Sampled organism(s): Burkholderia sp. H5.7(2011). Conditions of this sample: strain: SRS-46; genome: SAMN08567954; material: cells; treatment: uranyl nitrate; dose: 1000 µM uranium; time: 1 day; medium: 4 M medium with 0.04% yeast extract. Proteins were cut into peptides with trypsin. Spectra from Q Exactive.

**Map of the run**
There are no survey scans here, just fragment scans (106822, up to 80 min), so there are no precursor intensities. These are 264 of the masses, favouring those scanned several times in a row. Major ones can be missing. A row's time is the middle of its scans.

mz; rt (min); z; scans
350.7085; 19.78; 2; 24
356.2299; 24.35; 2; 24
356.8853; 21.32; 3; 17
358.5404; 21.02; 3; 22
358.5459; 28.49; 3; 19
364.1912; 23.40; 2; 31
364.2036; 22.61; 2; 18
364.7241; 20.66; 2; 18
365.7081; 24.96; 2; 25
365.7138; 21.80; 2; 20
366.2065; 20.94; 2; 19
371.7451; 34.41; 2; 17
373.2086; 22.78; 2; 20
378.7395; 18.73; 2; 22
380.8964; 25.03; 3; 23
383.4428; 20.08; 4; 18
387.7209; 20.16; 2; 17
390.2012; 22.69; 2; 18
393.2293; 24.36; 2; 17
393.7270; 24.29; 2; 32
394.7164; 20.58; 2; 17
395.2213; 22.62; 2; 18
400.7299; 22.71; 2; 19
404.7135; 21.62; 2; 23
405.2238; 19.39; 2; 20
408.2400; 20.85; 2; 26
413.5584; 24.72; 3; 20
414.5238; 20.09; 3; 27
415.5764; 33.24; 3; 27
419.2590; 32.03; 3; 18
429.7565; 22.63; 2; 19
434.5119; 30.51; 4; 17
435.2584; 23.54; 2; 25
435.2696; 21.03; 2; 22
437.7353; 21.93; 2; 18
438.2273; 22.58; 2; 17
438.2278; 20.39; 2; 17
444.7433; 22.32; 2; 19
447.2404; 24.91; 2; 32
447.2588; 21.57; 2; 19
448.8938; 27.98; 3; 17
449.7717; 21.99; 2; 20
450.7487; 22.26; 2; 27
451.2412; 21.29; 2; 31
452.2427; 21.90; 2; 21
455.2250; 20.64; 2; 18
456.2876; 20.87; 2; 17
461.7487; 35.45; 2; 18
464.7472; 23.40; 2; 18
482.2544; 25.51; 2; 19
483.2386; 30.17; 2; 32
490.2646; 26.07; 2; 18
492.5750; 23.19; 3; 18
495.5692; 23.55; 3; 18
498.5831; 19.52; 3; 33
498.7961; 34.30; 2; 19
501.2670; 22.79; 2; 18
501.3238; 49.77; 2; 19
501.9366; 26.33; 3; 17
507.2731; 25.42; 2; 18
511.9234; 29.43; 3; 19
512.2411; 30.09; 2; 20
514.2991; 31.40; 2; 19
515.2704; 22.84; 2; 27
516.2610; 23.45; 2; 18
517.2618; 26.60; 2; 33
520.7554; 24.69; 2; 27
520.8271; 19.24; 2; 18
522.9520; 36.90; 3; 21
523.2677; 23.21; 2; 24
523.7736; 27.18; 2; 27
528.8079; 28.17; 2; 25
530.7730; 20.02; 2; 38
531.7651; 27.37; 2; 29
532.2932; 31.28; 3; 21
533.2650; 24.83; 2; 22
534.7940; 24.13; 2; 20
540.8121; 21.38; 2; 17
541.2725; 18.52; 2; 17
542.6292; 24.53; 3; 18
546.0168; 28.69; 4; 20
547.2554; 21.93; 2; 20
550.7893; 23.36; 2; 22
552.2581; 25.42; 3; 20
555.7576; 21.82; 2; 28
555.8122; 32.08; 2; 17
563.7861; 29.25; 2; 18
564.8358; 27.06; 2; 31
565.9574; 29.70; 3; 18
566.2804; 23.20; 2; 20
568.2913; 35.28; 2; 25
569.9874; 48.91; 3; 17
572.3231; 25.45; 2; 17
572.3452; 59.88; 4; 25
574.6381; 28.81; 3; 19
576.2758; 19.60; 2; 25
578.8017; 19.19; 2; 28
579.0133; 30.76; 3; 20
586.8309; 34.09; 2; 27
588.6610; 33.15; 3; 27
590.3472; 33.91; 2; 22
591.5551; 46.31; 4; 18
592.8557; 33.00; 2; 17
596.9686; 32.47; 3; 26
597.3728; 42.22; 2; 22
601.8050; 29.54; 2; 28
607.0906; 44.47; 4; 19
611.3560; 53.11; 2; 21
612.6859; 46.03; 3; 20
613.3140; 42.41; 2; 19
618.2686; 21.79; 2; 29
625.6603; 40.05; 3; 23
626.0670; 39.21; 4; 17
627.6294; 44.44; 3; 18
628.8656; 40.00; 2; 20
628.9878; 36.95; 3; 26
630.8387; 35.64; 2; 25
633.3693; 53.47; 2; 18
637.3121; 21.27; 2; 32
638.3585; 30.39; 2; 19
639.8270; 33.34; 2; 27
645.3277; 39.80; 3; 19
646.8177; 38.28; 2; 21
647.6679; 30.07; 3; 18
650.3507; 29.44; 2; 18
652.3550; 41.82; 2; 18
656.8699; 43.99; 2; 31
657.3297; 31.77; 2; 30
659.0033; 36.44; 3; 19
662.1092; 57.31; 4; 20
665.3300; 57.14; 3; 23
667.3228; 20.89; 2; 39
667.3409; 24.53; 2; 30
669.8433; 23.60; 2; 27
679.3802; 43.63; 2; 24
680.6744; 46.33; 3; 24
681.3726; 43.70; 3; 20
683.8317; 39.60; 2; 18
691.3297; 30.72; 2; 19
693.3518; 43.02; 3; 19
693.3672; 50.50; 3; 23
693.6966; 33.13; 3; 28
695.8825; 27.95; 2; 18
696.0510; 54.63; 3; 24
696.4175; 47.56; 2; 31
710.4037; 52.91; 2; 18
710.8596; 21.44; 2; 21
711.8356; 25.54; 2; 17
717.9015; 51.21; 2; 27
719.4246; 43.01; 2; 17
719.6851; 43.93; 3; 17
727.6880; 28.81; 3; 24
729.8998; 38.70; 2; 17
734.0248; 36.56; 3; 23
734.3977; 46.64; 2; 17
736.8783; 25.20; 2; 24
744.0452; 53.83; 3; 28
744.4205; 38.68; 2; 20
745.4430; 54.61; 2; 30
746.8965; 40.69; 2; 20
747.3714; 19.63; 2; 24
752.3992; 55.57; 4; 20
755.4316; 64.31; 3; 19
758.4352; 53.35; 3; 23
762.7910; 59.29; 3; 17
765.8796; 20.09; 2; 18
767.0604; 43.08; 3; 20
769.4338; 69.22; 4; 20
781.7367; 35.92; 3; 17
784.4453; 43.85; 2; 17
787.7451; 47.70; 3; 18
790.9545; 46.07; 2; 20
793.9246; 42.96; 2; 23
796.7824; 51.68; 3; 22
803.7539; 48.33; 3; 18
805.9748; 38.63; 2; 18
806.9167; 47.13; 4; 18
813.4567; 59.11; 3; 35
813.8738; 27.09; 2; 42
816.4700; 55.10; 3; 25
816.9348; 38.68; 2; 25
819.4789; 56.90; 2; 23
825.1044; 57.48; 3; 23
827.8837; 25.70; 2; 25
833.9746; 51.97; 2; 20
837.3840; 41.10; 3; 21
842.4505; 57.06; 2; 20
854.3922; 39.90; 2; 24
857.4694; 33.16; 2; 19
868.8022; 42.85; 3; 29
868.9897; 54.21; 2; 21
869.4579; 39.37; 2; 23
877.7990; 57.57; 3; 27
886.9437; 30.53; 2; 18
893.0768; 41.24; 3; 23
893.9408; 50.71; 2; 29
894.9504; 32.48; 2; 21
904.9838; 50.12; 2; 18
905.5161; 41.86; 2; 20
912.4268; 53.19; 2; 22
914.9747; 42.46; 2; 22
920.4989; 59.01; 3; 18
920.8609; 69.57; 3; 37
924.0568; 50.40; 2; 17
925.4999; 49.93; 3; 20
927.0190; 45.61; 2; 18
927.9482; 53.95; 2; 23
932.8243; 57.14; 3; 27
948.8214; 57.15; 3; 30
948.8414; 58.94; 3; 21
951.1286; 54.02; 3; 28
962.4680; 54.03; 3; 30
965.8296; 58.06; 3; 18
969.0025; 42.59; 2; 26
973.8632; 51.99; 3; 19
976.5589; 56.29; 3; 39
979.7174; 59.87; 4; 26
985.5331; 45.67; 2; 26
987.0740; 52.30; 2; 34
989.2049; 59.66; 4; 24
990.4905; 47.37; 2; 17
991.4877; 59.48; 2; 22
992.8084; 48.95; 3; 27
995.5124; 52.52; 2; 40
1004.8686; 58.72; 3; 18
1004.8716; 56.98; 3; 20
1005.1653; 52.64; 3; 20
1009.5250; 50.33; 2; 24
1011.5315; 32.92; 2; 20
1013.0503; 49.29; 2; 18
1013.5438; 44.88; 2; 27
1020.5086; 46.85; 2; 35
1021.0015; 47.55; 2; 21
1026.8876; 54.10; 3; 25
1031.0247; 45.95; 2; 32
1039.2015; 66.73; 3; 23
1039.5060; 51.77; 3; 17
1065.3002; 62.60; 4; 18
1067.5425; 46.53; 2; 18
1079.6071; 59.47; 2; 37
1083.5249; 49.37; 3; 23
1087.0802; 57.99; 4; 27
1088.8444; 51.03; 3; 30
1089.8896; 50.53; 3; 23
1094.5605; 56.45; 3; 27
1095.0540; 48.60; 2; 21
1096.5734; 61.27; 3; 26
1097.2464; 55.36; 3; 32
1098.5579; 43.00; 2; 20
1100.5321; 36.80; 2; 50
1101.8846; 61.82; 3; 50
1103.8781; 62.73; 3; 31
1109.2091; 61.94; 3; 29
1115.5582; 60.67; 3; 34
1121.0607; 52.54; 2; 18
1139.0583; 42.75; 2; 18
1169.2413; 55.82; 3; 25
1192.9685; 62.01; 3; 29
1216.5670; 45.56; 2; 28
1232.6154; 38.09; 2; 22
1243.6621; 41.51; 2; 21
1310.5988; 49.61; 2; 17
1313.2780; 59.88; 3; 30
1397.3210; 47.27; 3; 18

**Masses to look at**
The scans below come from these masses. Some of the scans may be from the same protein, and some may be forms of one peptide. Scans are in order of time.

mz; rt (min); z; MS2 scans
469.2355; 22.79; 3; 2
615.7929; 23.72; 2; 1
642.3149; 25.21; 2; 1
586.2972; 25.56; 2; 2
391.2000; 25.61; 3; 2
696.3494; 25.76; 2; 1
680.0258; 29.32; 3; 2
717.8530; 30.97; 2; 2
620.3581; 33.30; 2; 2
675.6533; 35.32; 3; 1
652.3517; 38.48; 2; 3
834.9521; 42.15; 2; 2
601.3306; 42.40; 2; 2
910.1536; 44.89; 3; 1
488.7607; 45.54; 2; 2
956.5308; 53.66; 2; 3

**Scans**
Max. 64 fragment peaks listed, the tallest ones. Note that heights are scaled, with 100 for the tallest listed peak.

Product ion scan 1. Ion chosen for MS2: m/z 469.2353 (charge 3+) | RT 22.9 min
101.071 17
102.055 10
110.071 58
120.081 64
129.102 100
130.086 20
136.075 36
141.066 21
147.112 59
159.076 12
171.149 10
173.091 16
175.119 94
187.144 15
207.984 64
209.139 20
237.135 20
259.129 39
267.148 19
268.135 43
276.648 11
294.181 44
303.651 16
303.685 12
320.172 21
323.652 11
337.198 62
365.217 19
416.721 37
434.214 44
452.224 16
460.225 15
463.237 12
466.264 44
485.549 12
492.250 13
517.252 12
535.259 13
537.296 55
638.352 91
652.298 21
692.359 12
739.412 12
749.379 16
What each peak is: no ion series assigned
Hits: unassigned

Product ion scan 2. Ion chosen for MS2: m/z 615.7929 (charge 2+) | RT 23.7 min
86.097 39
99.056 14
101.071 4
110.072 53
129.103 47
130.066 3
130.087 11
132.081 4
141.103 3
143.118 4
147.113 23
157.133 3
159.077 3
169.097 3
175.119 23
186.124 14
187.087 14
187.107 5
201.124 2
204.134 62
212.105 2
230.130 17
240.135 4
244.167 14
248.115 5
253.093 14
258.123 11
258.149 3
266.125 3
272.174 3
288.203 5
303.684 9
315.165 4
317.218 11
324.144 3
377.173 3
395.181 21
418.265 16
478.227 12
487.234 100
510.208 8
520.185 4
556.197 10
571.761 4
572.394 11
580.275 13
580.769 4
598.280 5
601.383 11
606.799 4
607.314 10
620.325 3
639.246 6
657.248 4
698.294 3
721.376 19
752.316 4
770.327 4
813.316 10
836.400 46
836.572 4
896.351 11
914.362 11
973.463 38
What each peak is: 86.097 [imm(L/I)] | 110.072 [imm(H)] | 129.103 [y1-H2O] | 130.087 [y1-NH3] | 147.113 [y1] | 186.124 [y2-H2O] | 187.107 [y2-NH3] | 204.134 [y2] | 230.130 [a2] | 253.093 [int. HD] | 258.123 [b2] | 258.149 [y5-H2O^2] | 317.218 [y3] | 324.144 [int. WH] | 377.173 [b3-H2O] | 395.181 [b3] | 418.265 [y4] | 478.227 [y9-H2O^2] | 487.234 [y9^2] | 510.208 [b4] | 571.761 [y10-NH3^2] | 580.275 [y10^2] | 620.325 [y6] | 698.294 [b6] | 721.376 [y7] | 813.316 [b7] | 836.400 [y8] | 896.351 [b8-H2O] | 914.362 [b8] | 973.463 [y9]
Hits: {"AWHDTSDTIGK": "99%"}
From: Alkyl hydroperoxide reductase C (ahpC, A0A8I1DRX1, Burkholderia cepacia)

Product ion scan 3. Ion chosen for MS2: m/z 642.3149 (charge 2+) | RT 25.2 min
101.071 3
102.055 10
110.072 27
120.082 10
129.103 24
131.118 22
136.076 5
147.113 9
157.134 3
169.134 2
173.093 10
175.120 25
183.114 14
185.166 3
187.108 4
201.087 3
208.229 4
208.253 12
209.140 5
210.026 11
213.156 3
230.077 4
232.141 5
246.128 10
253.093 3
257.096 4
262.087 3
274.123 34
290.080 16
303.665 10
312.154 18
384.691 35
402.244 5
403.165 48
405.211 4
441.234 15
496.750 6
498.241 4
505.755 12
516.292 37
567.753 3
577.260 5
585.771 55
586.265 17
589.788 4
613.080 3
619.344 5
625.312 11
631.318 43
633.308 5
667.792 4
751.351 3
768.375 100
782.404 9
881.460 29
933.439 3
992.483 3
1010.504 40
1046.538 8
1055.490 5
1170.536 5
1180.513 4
What each peak is: 102.055 [imm(E)] | 110.072 [imm(H)] | 175.120 [y1] | 230.077 [int. DN] | 232.141 [y2] | 246.128 [a2] | 253.093 [int. HD] | 262.087 [int. C[Carbamidomethyl]E-CO] | 274.123 [b2] | 290.080 [int. C[Carbamidomethyl]E] | 384.691 [y7^2] | 402.244 [y4] | 403.165 [b3] | 441.234 [y8^2] | 496.750 [y9-H2O^2] | 498.241 [b4-H2O] | 505.755 [y9^2] | 516.292 [y5] | 577.260 [y10-NH3^2] | 585.771 [y10^2] | 631.318 [y6] | 633.308 [prec-H2O^2] | 751.351 [y7-NH3] | 768.375 [y7] | 881.460 [y8] | 1010.504 [y9] | 1170.536 [y10]
Hits: {"LC[Carbamidomethyl]EIHDNGIGR": "99%"}
From: Alkyl hydroperoxide reductase C (ahpC, A0A8I1DRX1, Burkholderia cepacia)

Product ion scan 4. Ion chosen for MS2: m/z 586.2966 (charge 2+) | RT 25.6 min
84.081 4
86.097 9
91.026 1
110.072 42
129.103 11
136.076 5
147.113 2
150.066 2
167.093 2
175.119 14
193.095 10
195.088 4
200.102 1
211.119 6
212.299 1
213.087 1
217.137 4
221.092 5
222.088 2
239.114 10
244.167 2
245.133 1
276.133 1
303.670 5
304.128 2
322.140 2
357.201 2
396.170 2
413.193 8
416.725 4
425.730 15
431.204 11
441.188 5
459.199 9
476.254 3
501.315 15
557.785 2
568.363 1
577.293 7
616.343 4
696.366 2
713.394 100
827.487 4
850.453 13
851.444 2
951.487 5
What each peak is: 86.097 [imm(L/I)] | 110.072 [imm(H)] | 136.076 [imm(Y)] | 175.119 [y1] | 193.095 [a2] | 211.119 [int. TH-CO] | 213.087 [int. PD] | 221.092 [b2] | 239.114 [int. TH] | 304.128 [b3-H2O] | 322.140 [b3] | 357.201 [y6^2] | 416.725 [y7-H2O^2] | 425.730 [y7^2] | 431.204 [a4] | 441.188 [b4-H2O] | 459.199 [b4] | 476.254 [y8^2] | 501.315 [y4] | 557.785 [y9^2] | 577.293 [prec-H2O^2] | 616.343 [y5] | 696.366 [y6-NH3] | 713.394 [y6] | 850.453 [y7]
Hits: {"GYTHPDNVLR": "99%"}
From: Fumarate hydratase class I (WJ53_13530, A0AB73G0U6, Burkholderia ubonensis)

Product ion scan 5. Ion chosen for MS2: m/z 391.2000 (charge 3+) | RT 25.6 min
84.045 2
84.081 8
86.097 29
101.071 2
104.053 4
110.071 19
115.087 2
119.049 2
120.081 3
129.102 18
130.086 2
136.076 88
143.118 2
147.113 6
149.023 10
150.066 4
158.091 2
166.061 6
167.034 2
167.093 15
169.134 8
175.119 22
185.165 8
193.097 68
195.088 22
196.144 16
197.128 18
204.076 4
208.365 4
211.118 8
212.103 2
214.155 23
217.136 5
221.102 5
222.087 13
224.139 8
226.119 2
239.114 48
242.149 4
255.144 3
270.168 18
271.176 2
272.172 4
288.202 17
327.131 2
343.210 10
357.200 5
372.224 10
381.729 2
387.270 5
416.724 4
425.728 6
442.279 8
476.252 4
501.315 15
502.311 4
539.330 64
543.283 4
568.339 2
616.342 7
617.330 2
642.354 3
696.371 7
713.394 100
The same neutral mass as scan 4, in a different charge state and at about the same time. Shared peaks include scan 4's y1, y4, y5, y6, y6^2, y7^2 and y8^2.
What each peak is: 86.097 [imm(L/I)] | 110.071 [imm(H)] | 136.076 [imm(Y)] | 158.091 [y1-NH3] | 175.119 [y1] | 193.097 [a2] | 211.118 [int. TH-CO] | 221.102 [int. TH-H2O] | 239.114 [int. TH] | 271.176 [y2-NH3] | 288.202 [y2] | 327.131 [int. PDN] | 357.200 [y6^2] | 387.270 [y3] | 416.724 [y7-H2O^2] | 425.728 [y7^2] | 476.252 [y8^2] | 501.315 [y4] | 616.342 [y5] | 696.371 [y6-NH3] | 713.394 [y6]
Hits: {"GYTHPDNVLR": "99%"}
From: Fumarate hydratase class I (WJ53_13530, A0AB73G0U6, Burkholderia ubonensis)

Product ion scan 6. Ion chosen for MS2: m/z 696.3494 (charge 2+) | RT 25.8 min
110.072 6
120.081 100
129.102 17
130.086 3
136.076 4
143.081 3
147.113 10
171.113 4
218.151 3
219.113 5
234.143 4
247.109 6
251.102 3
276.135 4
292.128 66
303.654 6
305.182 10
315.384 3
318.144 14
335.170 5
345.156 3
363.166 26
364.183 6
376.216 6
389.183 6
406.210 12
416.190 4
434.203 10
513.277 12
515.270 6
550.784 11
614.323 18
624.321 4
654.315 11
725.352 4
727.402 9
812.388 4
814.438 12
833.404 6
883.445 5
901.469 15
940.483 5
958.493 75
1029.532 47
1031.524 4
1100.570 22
What each peak is: 110.072 [imm(H)] | 120.081 [imm(F)] | 129.102 [y1-H2O] | 130.086 [y1-NH3] | 143.081 [int. AA] | 147.113 [y1] | 218.151 [y2] | 219.113 [int. FA] | 276.135 [int. GFA] | 292.128 [b3] | 305.182 [y3] | 335.170 [a4] | 345.156 [b4-H2O] | 363.166 [b4] | 376.216 [y4] | 406.210 [a5] | 416.190 [b5-H2O] | 434.203 [b5] | 513.277 [y5] | 515.270 [y11^2] | 550.784 [y12^2] | 614.323 [y6] | 624.321 [y13^2] | 727.402 [y7] | 814.438 [y8] | 901.469 [y9] | 940.483 [y10-H2O] | 958.493 [y10] | 1029.532 [y11] | 1100.570 [y12]
Hits: {"SGFAAGSSLTHASAK": "99%"}
From: Anti-anti-sigma factor (BW685_14925, A0A103R901, Burkholderia ubonensis)

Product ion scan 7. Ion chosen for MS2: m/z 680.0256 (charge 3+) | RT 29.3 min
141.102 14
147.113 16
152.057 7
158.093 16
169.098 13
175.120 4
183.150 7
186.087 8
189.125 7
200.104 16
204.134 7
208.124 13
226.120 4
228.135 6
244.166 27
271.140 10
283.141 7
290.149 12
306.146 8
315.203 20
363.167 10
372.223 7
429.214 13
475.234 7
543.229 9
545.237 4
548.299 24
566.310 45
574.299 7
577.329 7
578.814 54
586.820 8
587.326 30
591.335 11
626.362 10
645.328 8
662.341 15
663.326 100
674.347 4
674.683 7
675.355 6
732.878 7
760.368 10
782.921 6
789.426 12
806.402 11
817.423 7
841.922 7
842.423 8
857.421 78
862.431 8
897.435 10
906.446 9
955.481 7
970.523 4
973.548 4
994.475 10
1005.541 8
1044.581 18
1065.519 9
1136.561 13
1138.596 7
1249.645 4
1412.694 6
What each peak is: 147.113 [y1] | 271.140 [int. QAA] | 315.203 [y3] | 363.167 [int. AQY] | 429.214 [y8^2] | 475.234 [y4] | 574.299 [y5] | 591.335 [b11^2] | 626.362 [b6] | 674.347 [prec-NH3^3] | 674.683 [prec-NH3^3 M+1] | 732.878 [b14^2] | 760.368 [y7] | 789.426 [b7] | 806.402 [y15^2] | 841.922 [y16^2] | 842.423 [y16^2 M+1] | 857.421 [y8] | 862.431 [b16^2] | 897.435 [y17-NH3^2] | 955.481 [y18^2] | 973.548 [b9] | 994.475 [y9] | 1044.581 [b10] | 1065.519 [y10] | 1136.561 [y11] | 1249.645 [y12] | 1412.694 [y13]
Hits: {"KVQAAQYIAAHPGEVC[Carbamidomethyl]PAK": "99%"}
From: Alkyl hydroperoxide reductase C (ahpC, A0A8I1DRX1, Burkholderia cepacia)

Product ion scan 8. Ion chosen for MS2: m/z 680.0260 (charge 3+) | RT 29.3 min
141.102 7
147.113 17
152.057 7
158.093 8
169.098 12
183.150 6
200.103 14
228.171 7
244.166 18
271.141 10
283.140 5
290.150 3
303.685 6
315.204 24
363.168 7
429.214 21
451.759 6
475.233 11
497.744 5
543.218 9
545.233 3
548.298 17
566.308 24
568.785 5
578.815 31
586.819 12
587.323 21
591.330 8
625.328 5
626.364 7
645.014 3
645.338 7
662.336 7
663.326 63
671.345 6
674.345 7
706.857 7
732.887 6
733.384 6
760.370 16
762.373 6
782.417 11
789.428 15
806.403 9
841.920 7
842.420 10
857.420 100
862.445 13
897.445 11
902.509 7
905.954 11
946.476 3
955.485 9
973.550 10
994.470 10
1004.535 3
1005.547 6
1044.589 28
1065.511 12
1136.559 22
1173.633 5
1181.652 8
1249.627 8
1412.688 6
The same precursor as scan 7 and at about the same time. The peaks in common include that scan's y9, y10, y11, y12, y13, y15^2, y16^2 and y18^2.
What each peak is: 141.102 [int. PA-CO] | 147.113 [y1] | 169.098 [int. PA] | 200.103 [int. QA] | 228.171 [b2] | 271.141 [int. QAA] | 315.204 [y3] | 363.168 [int. AQY] | 429.214 [y8^2] | 451.759 [b8^2] | 475.233 [y4] | 497.744 [y9^2] | 568.785 [y11^2] | 591.330 [b11^2] | 625.328 [y12^2] | 626.364 [b6] | 674.345 [prec-NH3^3] | 706.857 [y13^2] | 732.887 [b14^2] | 733.384 [b14^2 M+1] | 760.370 [y7] | 762.373 [y14-NH3^2] | 782.417 [b15^2] | 789.428 [b7] | 806.403 [y15^2] | 841.920 [y16^2] | 842.420 [y16^2 M+1] | 857.420 [y8] | 862.445 [b16^2] | 897.445 [y17-NH3^2] | 902.509 [b8] | 905.954 [y17^2] | 946.476 [b18^2] | 955.485 [y18^2] | 973.550 [b9] | 994.470 [y9] | 1044.589 [b10] | 1065.511 [y10] | 1136.559 [y11] | 1181.652 [b11] | 1249.627 [y12] | 1412.688 [y13]
Hits: {"KVQAAQYIAAHPGEVC[Carbamidomethyl]PAK": "99%"}
From: Alkyl hydroperoxide reductase C (ahpC, A0A8I1DRX1, Burkholderia cepacia)

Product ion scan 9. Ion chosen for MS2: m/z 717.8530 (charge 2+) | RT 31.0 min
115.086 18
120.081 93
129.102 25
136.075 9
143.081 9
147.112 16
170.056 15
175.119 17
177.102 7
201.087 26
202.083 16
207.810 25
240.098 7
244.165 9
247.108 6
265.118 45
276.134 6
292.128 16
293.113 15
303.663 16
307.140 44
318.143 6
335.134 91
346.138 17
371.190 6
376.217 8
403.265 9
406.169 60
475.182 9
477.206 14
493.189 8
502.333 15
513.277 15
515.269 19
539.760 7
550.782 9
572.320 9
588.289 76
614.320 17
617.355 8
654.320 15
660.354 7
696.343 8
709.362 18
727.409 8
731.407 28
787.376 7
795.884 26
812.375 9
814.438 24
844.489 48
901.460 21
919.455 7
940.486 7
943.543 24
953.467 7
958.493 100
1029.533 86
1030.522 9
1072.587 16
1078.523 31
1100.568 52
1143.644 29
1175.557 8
Compared with scan 6, this peptide measures about 43.01 Da heavier. Recurring here: scan 6's y7, y8, y9, y10, y11, y11^2, y12 and y12^2. Shifted by that mass: that scan's b3 to 335.134, b4 to 406.169, b5 to 477.206.
What each peak is: 115.086 [int. AA-CO] | 120.081 [imm(F)] | 129.102 [y1-H2O] | 143.081 [int. AA] | 147.112 [y1] | 170.056 [b2-H2O] | 276.134 [int. GFA] | 307.140 [a3] | 335.134 [b3] | 376.217 [y4] | 406.169 [b4] | 477.206 [b5] | 513.277 [y5] | 515.269 [y11^2] | 550.782 [y12^2] | 614.320 [y6] | 727.409 [y7] | 814.438 [y8] | 901.460 [y9] | 940.486 [y10-H2O] | 958.493 [y10] | 1029.533 [y11] | 1100.568 [y12]
Hits: {"[Carbamyl]-SGFAAGSSLTHASAK": "90%"}
From: Anti-anti-sigma factor (BW685_14925, A0A103R901, Burkholderia ubonensis)

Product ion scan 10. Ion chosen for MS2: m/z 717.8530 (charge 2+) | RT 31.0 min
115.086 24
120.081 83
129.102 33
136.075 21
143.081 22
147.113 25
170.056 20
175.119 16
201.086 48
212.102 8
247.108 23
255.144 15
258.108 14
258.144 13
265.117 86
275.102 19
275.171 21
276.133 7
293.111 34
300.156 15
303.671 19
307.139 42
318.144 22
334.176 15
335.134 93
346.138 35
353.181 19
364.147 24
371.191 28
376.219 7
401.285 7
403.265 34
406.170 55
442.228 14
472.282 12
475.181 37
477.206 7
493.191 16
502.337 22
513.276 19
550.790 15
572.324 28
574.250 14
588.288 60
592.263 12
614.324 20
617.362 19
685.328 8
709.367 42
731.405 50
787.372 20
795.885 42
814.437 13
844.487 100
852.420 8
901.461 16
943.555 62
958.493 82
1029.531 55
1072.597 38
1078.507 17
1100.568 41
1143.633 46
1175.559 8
The same precursor as scan 9 and at about the same time. The peaks in common include scan 9's y5, y6, y8, y9, y10, y11, y12 and y12^2.
What each peak is: 120.081 [imm(F)] | 129.102 [y1-H2O] | 147.113 [y1] | 170.056 [b2-H2O] | 276.133 [int. GFA] | 307.139 [a3] | 335.134 [b3] | 376.219 [y4] | 406.170 [b4] | 442.228 [y9-H2O^2] | 477.206 [b5] | 513.276 [y5] | 550.790 [y12^2] | 614.324 [y6] | 814.437 [y8] | 901.461 [y9] | 958.493 [y10] | 1029.531 [y11] | 1100.568 [y12]
Hits: {"[Carbamyl]-SGFAAGSSLTHASAK": "85%"}
From: Anti-anti-sigma factor (BW685_14925, A0A103R901, Burkholderia ubonensis)

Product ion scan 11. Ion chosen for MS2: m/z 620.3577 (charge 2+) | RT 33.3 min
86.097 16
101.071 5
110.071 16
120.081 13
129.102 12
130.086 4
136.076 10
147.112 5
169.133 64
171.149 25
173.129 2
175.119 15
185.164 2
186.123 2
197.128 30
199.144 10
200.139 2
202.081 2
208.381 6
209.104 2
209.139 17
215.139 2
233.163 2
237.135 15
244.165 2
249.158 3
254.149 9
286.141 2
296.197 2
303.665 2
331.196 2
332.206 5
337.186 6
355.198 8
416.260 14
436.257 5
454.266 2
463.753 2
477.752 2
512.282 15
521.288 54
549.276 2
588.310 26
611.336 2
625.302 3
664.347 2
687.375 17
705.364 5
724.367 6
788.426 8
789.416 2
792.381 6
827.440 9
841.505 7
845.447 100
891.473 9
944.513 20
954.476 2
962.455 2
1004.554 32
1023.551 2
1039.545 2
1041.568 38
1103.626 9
What each peak is: 86.097 [imm(L/I)] | 101.071 [imm(Q)] | 169.133 [int. VP-CO] | 171.149 [a2] | 175.119 [y1] | 197.128 [int. VP] | 199.144 [b2] | 254.149 [int. PVG] | 286.141 [int. GDL] | 296.197 [b3] | 355.198 [int. PVGT] | 416.260 [y3] | 454.266 [int. PVGTV] | 463.753 [y9-H2O^2] | 512.282 [y10-H2O^2] | 521.288 [y10^2] | 588.310 [y5] | 687.375 [y6] | 788.426 [y7] | 827.440 [y8-H2O] | 845.447 [y8] | 944.513 [y9] | 1023.551 [y10-H2O] | 1041.568 [y10]
Hits: {"VVPVGTVGDLQR": "99%"}
From: Aminopeptidase P family protein (DPR02_34460, A0AAQ0F641, Burkholderia cepacia)

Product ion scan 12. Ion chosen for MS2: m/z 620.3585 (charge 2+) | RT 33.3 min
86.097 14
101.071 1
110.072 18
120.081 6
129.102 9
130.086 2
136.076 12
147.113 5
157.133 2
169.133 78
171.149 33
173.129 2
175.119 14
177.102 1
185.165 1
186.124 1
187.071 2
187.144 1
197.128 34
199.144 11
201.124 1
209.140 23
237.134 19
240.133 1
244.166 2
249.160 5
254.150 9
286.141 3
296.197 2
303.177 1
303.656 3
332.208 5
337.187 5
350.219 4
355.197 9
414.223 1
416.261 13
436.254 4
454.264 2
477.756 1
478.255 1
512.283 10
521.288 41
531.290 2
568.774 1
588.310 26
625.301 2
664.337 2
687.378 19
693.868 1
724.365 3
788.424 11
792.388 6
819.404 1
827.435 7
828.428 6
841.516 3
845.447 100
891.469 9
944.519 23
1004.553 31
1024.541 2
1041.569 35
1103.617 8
The same precursor as scan 11 and at about the same time. Shared peaks include that scan's y3, y5, y6, y7, y8, y9, y10 and y10^2.
What each peak is: 86.097 [imm(L/I)] | 101.071 [imm(Q)] | 169.133 [int. VP-CO] | 171.149 [a2] | 173.129 [int. TV-CO] | 175.119 [y1] | 197.128 [int. VP] | 199.144 [b2] | 201.124 [int. TV] | 254.150 [int. PVG] | 286.141 [int. GDL] | 296.197 [b3] | 303.177 [y2] | 355.197 [int. PVGT] | 414.223 [y8-H2O^2] | 416.261 [y3] | 454.264 [int. PVGTV] | 512.283 [y10-H2O^2] | 521.288 [y10^2] | 531.290 [y4] | 588.310 [y5] | 687.378 [y6] | 788.424 [y7] | 827.435 [y8-H2O] | 845.447 [y8] | 944.519 [y9] | 1024.541 [y10-NH3] | 1041.569 [y10]
Hits: {"VVPVGTVGDLQR": "99%"}
From: Aminopeptidase P family protein (DPR02_34460, A0AAQ0F641, Burkholderia cepacia)

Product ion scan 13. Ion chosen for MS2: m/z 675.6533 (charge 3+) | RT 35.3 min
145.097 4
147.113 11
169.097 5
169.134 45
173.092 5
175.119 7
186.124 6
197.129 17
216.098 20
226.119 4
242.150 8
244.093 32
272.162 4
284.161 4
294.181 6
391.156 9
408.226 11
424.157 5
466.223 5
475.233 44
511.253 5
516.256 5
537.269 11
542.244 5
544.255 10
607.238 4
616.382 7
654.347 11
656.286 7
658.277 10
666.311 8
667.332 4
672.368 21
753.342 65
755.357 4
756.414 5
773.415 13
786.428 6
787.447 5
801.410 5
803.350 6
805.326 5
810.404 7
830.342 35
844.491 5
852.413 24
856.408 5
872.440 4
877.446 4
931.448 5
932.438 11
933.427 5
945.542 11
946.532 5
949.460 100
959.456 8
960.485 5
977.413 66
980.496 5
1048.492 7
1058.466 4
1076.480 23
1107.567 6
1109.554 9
What each peak is: 145.097 [a2] | 147.113 [y1] | 169.134 [int. VP-CO] | 173.092 [b2] | 197.129 [int. VP] | 216.098 [int. EN-CO] | 226.119 [b3-H2O] | 244.093 [int. EN] | 284.161 [int. PVS] | 294.181 [y2] | 408.226 [y3] | 424.157 [int. HNGD] | 475.233 [y8^2] | 516.256 [y9-NH3^2] | 537.269 [y4] | 542.244 [int. PVSEE] | 544.255 [b5] | 656.286 [int. PVSEEN] | 666.311 [y5] | 753.342 [y6] | 830.342 [b8] | 852.413 [y7] | 931.448 [y8-H2O] | 932.438 [y8-NH3] | 949.460 [y8] | 977.413 [b9] | 1048.492 [a10] | 1058.466 [b10-H2O] | 1076.480 [b10]
Hits: {"ATAYHNGDFVPVSEENFK": "99%"}
From: Alkyl hydroperoxide reductase C (ahpC, A0A8I1DRX1, Burkholderia cepacia)

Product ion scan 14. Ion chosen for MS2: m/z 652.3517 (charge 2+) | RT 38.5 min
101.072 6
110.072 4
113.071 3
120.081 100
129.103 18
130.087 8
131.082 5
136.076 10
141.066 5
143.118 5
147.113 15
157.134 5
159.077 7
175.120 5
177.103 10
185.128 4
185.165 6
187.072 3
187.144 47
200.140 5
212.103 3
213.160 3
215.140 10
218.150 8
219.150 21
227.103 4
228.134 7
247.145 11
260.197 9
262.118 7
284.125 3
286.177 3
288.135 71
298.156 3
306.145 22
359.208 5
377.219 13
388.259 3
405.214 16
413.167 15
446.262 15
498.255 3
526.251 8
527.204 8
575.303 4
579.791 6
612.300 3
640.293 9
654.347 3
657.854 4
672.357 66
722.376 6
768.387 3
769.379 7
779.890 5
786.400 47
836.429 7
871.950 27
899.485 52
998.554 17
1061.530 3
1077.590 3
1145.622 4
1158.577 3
What each peak is: 120.081 [imm(F)] | 129.103 [y1-H2O] | 130.087 [y1-NH3] | 131.082 [a2] | 141.066 [b2-H2O] | 147.113 [y1] | 159.077 [b2] | 185.165 [int. VI-CO] | 187.072 [int. EG] | 200.140 [int. IN-CO] | 212.103 [int. NP] | 213.160 [int. VI] | 219.150 [int. FV-CO] | 227.103 [int. PE] | 228.134 [int. IN] | 247.145 [int. FV] | 260.197 [y2] | 284.125 [int. PEG] | 288.135 [b3-H2O] | 306.145 [b3] | 377.219 [a4] | 405.214 [b4] | 413.167 [int. PEGE] | 446.262 [y4] | 526.251 [int. PEGEI] | 575.303 [y5] | 654.347 [y6-H2O] | 672.357 [y6] | 768.387 [y7-H2O] | 769.379 [y7-NH3] | 786.400 [y7] | 899.485 [y8] | 998.554 [y9] | 1145.622 [y10]
Hits: {"GTFVINPEGEIK": "99%"}
From: Alkyl hydroperoxide reductase C (ahpC, A0A8I1DRX1, Burkholderia cepacia)

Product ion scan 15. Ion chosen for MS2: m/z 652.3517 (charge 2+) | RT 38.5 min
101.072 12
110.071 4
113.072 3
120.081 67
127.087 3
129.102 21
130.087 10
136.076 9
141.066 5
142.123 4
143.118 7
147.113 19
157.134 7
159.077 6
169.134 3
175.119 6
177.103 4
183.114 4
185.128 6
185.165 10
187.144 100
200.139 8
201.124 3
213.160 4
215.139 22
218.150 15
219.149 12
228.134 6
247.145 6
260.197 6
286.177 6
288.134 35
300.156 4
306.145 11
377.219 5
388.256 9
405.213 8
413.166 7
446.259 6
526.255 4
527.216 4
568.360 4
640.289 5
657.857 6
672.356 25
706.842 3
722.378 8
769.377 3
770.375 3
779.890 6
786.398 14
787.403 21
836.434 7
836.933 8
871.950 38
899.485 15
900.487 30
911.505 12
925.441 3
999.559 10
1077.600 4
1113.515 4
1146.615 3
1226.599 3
Same precursor as scan 14 and at about the same time. Recurring here: scan 14's b3, b4, y1, y2, y4, y6, y7 and y8.
What each peak is: 120.081 [imm(F)] | 129.102 [y1-H2O] | 130.087 [y1-NH3] | 141.066 [b2-H2O] | 147.113 [y1] | 159.077 [b2] | 260.197 [y2] | 288.134 [b3-H2O] | 300.156 [int. GEI] | 306.145 [b3] | 377.219 [a4] | 405.213 [b4] | 413.166 [int. PEGE] | 446.259 [y4] | 672.356 [y6] | 769.377 [y7-NH3] | 786.398 [y7] | 899.485 [y8]
Hits: {"GTFVINPEGEIK": "99%"}
From: Alkyl hydroperoxide reductase C (ahpC, A0A8I1DRX1, Burkholderia cepacia)

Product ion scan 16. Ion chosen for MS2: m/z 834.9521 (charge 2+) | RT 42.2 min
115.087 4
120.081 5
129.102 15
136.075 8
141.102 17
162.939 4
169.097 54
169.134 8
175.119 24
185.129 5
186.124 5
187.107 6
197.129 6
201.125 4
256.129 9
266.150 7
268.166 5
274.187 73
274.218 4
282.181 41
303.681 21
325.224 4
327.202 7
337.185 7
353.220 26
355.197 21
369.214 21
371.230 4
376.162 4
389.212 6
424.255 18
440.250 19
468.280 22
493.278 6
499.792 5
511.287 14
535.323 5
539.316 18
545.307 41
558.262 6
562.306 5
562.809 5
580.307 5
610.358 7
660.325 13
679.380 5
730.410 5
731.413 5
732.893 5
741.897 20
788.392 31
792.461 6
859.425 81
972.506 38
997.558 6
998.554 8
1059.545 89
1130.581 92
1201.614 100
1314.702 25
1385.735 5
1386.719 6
What each peak is: 169.097 [b2-H2O] | 175.119 [y1] | 185.129 [int. AL] | 187.107 [b2] | 201.125 [int. SL] | 256.129 [int. SPA] | 266.150 [b3-H2O] | 274.187 [y2] | 282.181 [int. PAL] | 327.202 [a4] | 337.185 [b4-H2O] | 353.220 [int. PALA] | 355.197 [b4] | 369.214 [int. SPAL] | 389.212 [y3] | 424.255 [int. PALAA] | 468.280 [b5] | 511.287 [int. PALAAS] | 539.316 [b6] | 545.307 [y5] | 610.358 [b7] | 660.325 [y6] | 679.380 [b8-H2O] | 732.893 [y15-H2O^2] | 741.897 [y15^2] | 788.392 [y7] | 792.461 [b9-H2O] | 859.425 [y8] | 972.506 [y9] | 1059.545 [y10] | 1130.581 [y11] | 1201.614 [y12] | 1314.702 [y13] | 1385.735 [y14]
Hits: {"VSPALAASLAQDGVDVR": "99%"}
From: Aminopeptidase P family protein (DPR02_34460, A0AAQ0F641, Burkholderia cepacia)

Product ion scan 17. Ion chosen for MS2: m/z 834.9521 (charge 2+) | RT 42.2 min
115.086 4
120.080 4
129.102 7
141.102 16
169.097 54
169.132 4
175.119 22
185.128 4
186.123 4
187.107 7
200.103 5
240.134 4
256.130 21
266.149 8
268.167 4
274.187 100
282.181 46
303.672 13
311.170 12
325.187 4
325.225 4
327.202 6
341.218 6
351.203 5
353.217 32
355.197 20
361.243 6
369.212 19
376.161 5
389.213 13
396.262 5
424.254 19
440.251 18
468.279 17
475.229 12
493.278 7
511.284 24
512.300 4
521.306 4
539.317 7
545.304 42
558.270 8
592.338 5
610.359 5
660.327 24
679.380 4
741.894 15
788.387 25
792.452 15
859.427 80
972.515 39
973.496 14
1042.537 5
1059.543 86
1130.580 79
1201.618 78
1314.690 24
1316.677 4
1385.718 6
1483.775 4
Same precursor as scan 16 and at about the same time. Shared peaks include scan 16's y8, y9, y10, y11, y12, y13, y14 and y15^2.
What each peak is: 169.097 [b2-H2O] | 175.119 [y1] | 185.128 [int. AL] | 187.107 [b2] | 200.103 [int. AQ] | 256.130 [int. SPA] | 266.149 [b3-H2O] | 274.187 [y2] | 282.181 [int. PAL] | 327.202 [a4] | 353.217 [int. PALA] | 355.197 [b4] | 369.212 [int. SPAL] | 389.213 [y3] | 424.254 [int. PALAA] | 468.279 [b5] | 511.284 [int. PALAAS] | 521.306 [b6-H2O] | 539.317 [b6] | 545.304 [y5] | 592.338 [b7-H2O] | 610.359 [b7] | 660.327 [y6] | 679.380 [b8-H2O] | 741.894 [y15^2] | 788.387 [y7] | 792.452 [b9-H2O] | 859.427 [y8] | 972.515 [y9] | 1059.543 [y10] | 1130.580 [y11] | 1201.618 [y12] | 1314.690 [y13] | 1385.718 [y14]
Hits: {"VSPALAASLAQDGVDVR": "99%"}
From: Aminopeptidase P family protein (DPR02_34460, A0AAQ0F641, Burkholderia cepacia)

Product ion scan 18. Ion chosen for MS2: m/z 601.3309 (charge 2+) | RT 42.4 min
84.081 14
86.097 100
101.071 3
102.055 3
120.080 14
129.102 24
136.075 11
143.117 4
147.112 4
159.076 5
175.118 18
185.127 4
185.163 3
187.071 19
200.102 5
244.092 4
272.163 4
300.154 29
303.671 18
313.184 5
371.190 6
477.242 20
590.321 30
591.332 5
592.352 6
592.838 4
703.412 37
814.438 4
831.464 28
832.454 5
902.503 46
What each peak is: 86.097 [imm(L/I)] | 101.071 [imm(Q)] | 159.076 [a2] | 175.118 [y1] | 185.127 [int. AI] | 187.071 [b2] | 200.102 [int. AQ] | 300.154 [b3] | 313.184 [int. IAQ] | 371.190 [b4] | 477.242 [y4] | 590.321 [y5] | 703.412 [y6] | 814.438 [y7-NH3] | 831.464 [y7] | 902.503 [y8]
Hits: {"DAIAQILTNSR": "99%"}
From: Fumarate hydratase class I (WJ53_13530, A0AB73G0U6, Burkholderia ubonensis)

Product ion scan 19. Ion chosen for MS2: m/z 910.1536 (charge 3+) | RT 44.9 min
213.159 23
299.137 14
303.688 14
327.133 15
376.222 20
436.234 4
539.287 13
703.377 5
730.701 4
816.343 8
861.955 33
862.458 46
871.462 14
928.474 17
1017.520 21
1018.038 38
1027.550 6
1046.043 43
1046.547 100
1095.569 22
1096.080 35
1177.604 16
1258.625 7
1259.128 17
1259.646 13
What each peak is: 213.159 [b2] | 299.137 [int. YY-CO] | 327.133 [int. YY] | 376.222 [b3] | 436.234 [y9^2] | 539.287 [b4] | 703.377 [y7] | 861.955 [y17^2] | 862.458 [y17^2 M+1] | 871.462 [y9] | 928.474 [y10] | 1017.520 [y20^2] | 1027.550 [y11] | 1046.043 [y21^2] | 1046.547 [y21^2 M+1] | 1095.569 [y22^2] | 1096.080 [y22^2 M+1] | 1258.625 [y24^2] | 1259.128 [y24^2 M+1]
Hits: {"VIYYVGPVDPVRDEVVGPAGPTTATR": "90%"}
From: Fumarate hydratase class I (WJ53_13530, A0AB73G0U6, Burkholderia ubonensis)

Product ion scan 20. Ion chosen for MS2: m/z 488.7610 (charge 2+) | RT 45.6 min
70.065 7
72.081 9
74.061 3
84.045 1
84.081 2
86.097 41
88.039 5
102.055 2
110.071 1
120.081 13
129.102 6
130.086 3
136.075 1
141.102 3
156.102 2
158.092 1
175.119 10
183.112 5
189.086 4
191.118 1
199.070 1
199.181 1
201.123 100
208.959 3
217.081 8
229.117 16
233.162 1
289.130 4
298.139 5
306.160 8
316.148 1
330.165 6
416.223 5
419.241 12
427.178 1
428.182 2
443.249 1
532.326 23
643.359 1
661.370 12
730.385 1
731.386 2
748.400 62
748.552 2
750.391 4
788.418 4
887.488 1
What each peak is: 84.045 [imm(E-H2O)] | 86.097 [imm(L/I)] | 88.039 [a1] | 102.055 [imm(E)] | 158.092 [y1-NH3] | 175.119 [y1] | 189.086 [int. SE-CO] | 199.070 [int. SE-H2O] | 201.123 [a2] | 217.081 [int. SE] | 229.117 [b2] | 289.130 [y2-NH3] | 298.139 [b3-H2O] | 306.160 [y2] | 316.148 [b3] | 330.165 [int. LSE] | 419.241 [y3] | 427.178 [b4-H2O] | 443.249 [int. LSEL] | 532.326 [y4] | 643.359 [y5-H2O] | 661.370 [y5] | 730.385 [y6-H2O] | 748.400 [y6]
Hits: {"DLSELIMR": "99%"}
From: Ribosome-binding factor A (rbfA, A0AA89CDM1, Burkholderia cepacia)

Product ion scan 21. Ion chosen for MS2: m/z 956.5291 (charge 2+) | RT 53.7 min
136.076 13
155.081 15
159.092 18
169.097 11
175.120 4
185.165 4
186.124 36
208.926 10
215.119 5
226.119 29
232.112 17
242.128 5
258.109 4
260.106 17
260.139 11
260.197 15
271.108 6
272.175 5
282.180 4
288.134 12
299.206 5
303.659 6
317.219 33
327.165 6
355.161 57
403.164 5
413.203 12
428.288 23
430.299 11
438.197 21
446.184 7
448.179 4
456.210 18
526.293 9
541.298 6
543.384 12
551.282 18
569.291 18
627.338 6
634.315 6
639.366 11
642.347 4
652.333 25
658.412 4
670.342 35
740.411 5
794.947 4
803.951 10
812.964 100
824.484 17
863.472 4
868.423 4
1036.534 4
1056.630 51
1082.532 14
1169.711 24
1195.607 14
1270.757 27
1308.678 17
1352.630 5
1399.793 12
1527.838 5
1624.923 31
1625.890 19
What each peak is: 159.092 [imm(W)] | 226.119 [int. PGA] | 258.109 [int. GAE] | 260.139 [a2] | 260.197 [y2] | 288.134 [b2] | 299.206 [y3-H2O] | 317.219 [y3] | 327.165 [int. TPGA] | 355.161 [int. PGAE] | 413.203 [int. PSLD] | 430.299 [y4] | 456.210 [int. PGAET] | 543.384 [y5] | 569.291 [int. PGAETL] | 639.366 [int. PSLDLI] | 658.412 [y6] | 803.951 [y16-H2O^2] | 812.964 [y16^2] | 863.472 [y17^2] | 1056.630 [y10] | 1169.711 [y11] | 1270.757 [y12] | 1399.793 [y13] | 1527.838 [y15] | 1624.923 [y16]
Hits: {"WTPGAETLTPSLDLIGKI": "99%"}
From: Alkyl hydroperoxide reductase C (ahpC, A0A8I1DRX1, Burkholderia cepacia)

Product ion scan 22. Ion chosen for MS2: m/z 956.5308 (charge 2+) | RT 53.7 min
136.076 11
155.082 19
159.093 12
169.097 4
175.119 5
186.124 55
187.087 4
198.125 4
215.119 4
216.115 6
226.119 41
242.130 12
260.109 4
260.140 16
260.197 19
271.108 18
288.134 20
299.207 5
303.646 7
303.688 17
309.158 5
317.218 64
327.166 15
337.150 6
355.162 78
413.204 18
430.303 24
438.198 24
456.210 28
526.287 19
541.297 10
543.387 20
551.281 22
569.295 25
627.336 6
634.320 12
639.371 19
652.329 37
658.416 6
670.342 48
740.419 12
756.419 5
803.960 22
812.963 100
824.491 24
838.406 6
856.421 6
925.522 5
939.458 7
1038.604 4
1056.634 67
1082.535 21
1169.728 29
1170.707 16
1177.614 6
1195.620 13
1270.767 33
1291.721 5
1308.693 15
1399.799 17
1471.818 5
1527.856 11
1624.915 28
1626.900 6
The same precursor as scan 21 and at about the same time. Shared peaks include scan 21's y6, y10, y11, y12, y13, y15, y16 and y16^2.
What each peak is: 155.082 [int. PG] | 159.093 [imm(W)] | 186.124 [int. GK] | 226.119 [int. PGA] | 260.140 [a2] | 260.197 [y2] | 288.134 [b2] | 299.207 [y3-H2O] | 317.218 [y3] | 327.166 [int. TPGA] | 355.162 [int. PGAE] | 413.204 [int. PSLD] | 430.303 [y4] | 456.210 [int. PGAET] | 526.287 [int. PSLDL] | 543.387 [y5] | 569.295 [int. PGAETL] | 639.371 [int. PSLDLI] | 658.416 [y6] | 803.960 [y16-H2O^2] | 812.963 [y16^2] | 838.406 [b8-H2O] | 856.421 [b8] | 939.458 [b9-H2O] | 1056.634 [y10] | 1169.728 [y11] | 1270.767 [y12] | 1399.799 [y13] | 1527.856 [y15] | 1624.915 [y16]
Hits: {"WTPGAETLTPSLDLIGKI": "99%"}
From: Alkyl hydroperoxide reductase C (ahpC, A0A8I1DRX1, Burkholderia cepacia)

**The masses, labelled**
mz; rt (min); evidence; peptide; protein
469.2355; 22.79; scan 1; unlabelled; -
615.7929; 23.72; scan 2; AWHDTSDTIGK; ahpC
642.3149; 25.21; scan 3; LC[Carbamidomethyl]EIHDNGIGR; ahpC
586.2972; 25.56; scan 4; GYTHPDNVLR; Fumarate hydratase class I (A0AB73G0U6)
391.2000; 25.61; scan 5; GYTHPDNVLR; Fumarate hydratase class I (A0AB73G0U6)
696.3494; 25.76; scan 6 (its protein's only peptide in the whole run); SGFAAGSSLTHASAK; Anti-anti-sigma factor (A0A103R901) (rests on one peptide)
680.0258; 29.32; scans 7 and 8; KVQAAQYIAAHPGEVC[Carbamidomethyl]PAK; ahpC
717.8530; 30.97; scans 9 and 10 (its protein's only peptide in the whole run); [Carbamyl]-SGFAAGSSLTHASAK; Anti-anti-sigma factor (A0A103R901) (rests on one peptide)
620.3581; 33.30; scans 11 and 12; VVPVGTVGDLQR; Aminopeptidase P family protein (A0AAQ0F641)
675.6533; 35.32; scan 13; ATAYHNGDFVPVSEENFK; ahpC
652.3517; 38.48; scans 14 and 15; GTFVINPEGEIK; ahpC
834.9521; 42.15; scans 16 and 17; VSPALAASLAQDGVDVR; Aminopeptidase P family protein (A0AAQ0F641)
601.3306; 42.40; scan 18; DAIAQILTNSR; Fumarate hydratase class I (A0AB73G0U6)
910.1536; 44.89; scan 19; VIYYVGPVDPVRDEVVGPAGPTTATR; Fumarate hydratase class I (A0AB73G0U6)
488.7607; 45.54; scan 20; DLSELIMR; rbfA
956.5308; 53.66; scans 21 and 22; WTPGAETLTPSLDLIGKI; ahpC

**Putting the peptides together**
- Scans 2, 3, 7, 8, 13, 14, 15, 21 and 22: 6 peptides of Alkyl hydroperoxide reductase C (ahpC, A0A8I1DRX1, Burkholderia cepacia). These scans cover residues 13-30, 81-91, 121-143 and 151-187 of its 187 residues.
- Scans 4, 5, 18 and 19: 3 peptides of Fumarate hydratase class I (WJ53_13530, A0AB73G0U6, Burkholderia ubonensis). These scans cover residues 46-56, 102-111 and 372-397 of its 507 residues.
- Scans 11, 12, 16 and 17: 2 peptides of Aminopeptidase P family protein (DPR02_34460, A0AAQ0F641, Burkholderia cepacia). These scans cover residues 243-259 and 420-431 of its 604 residues.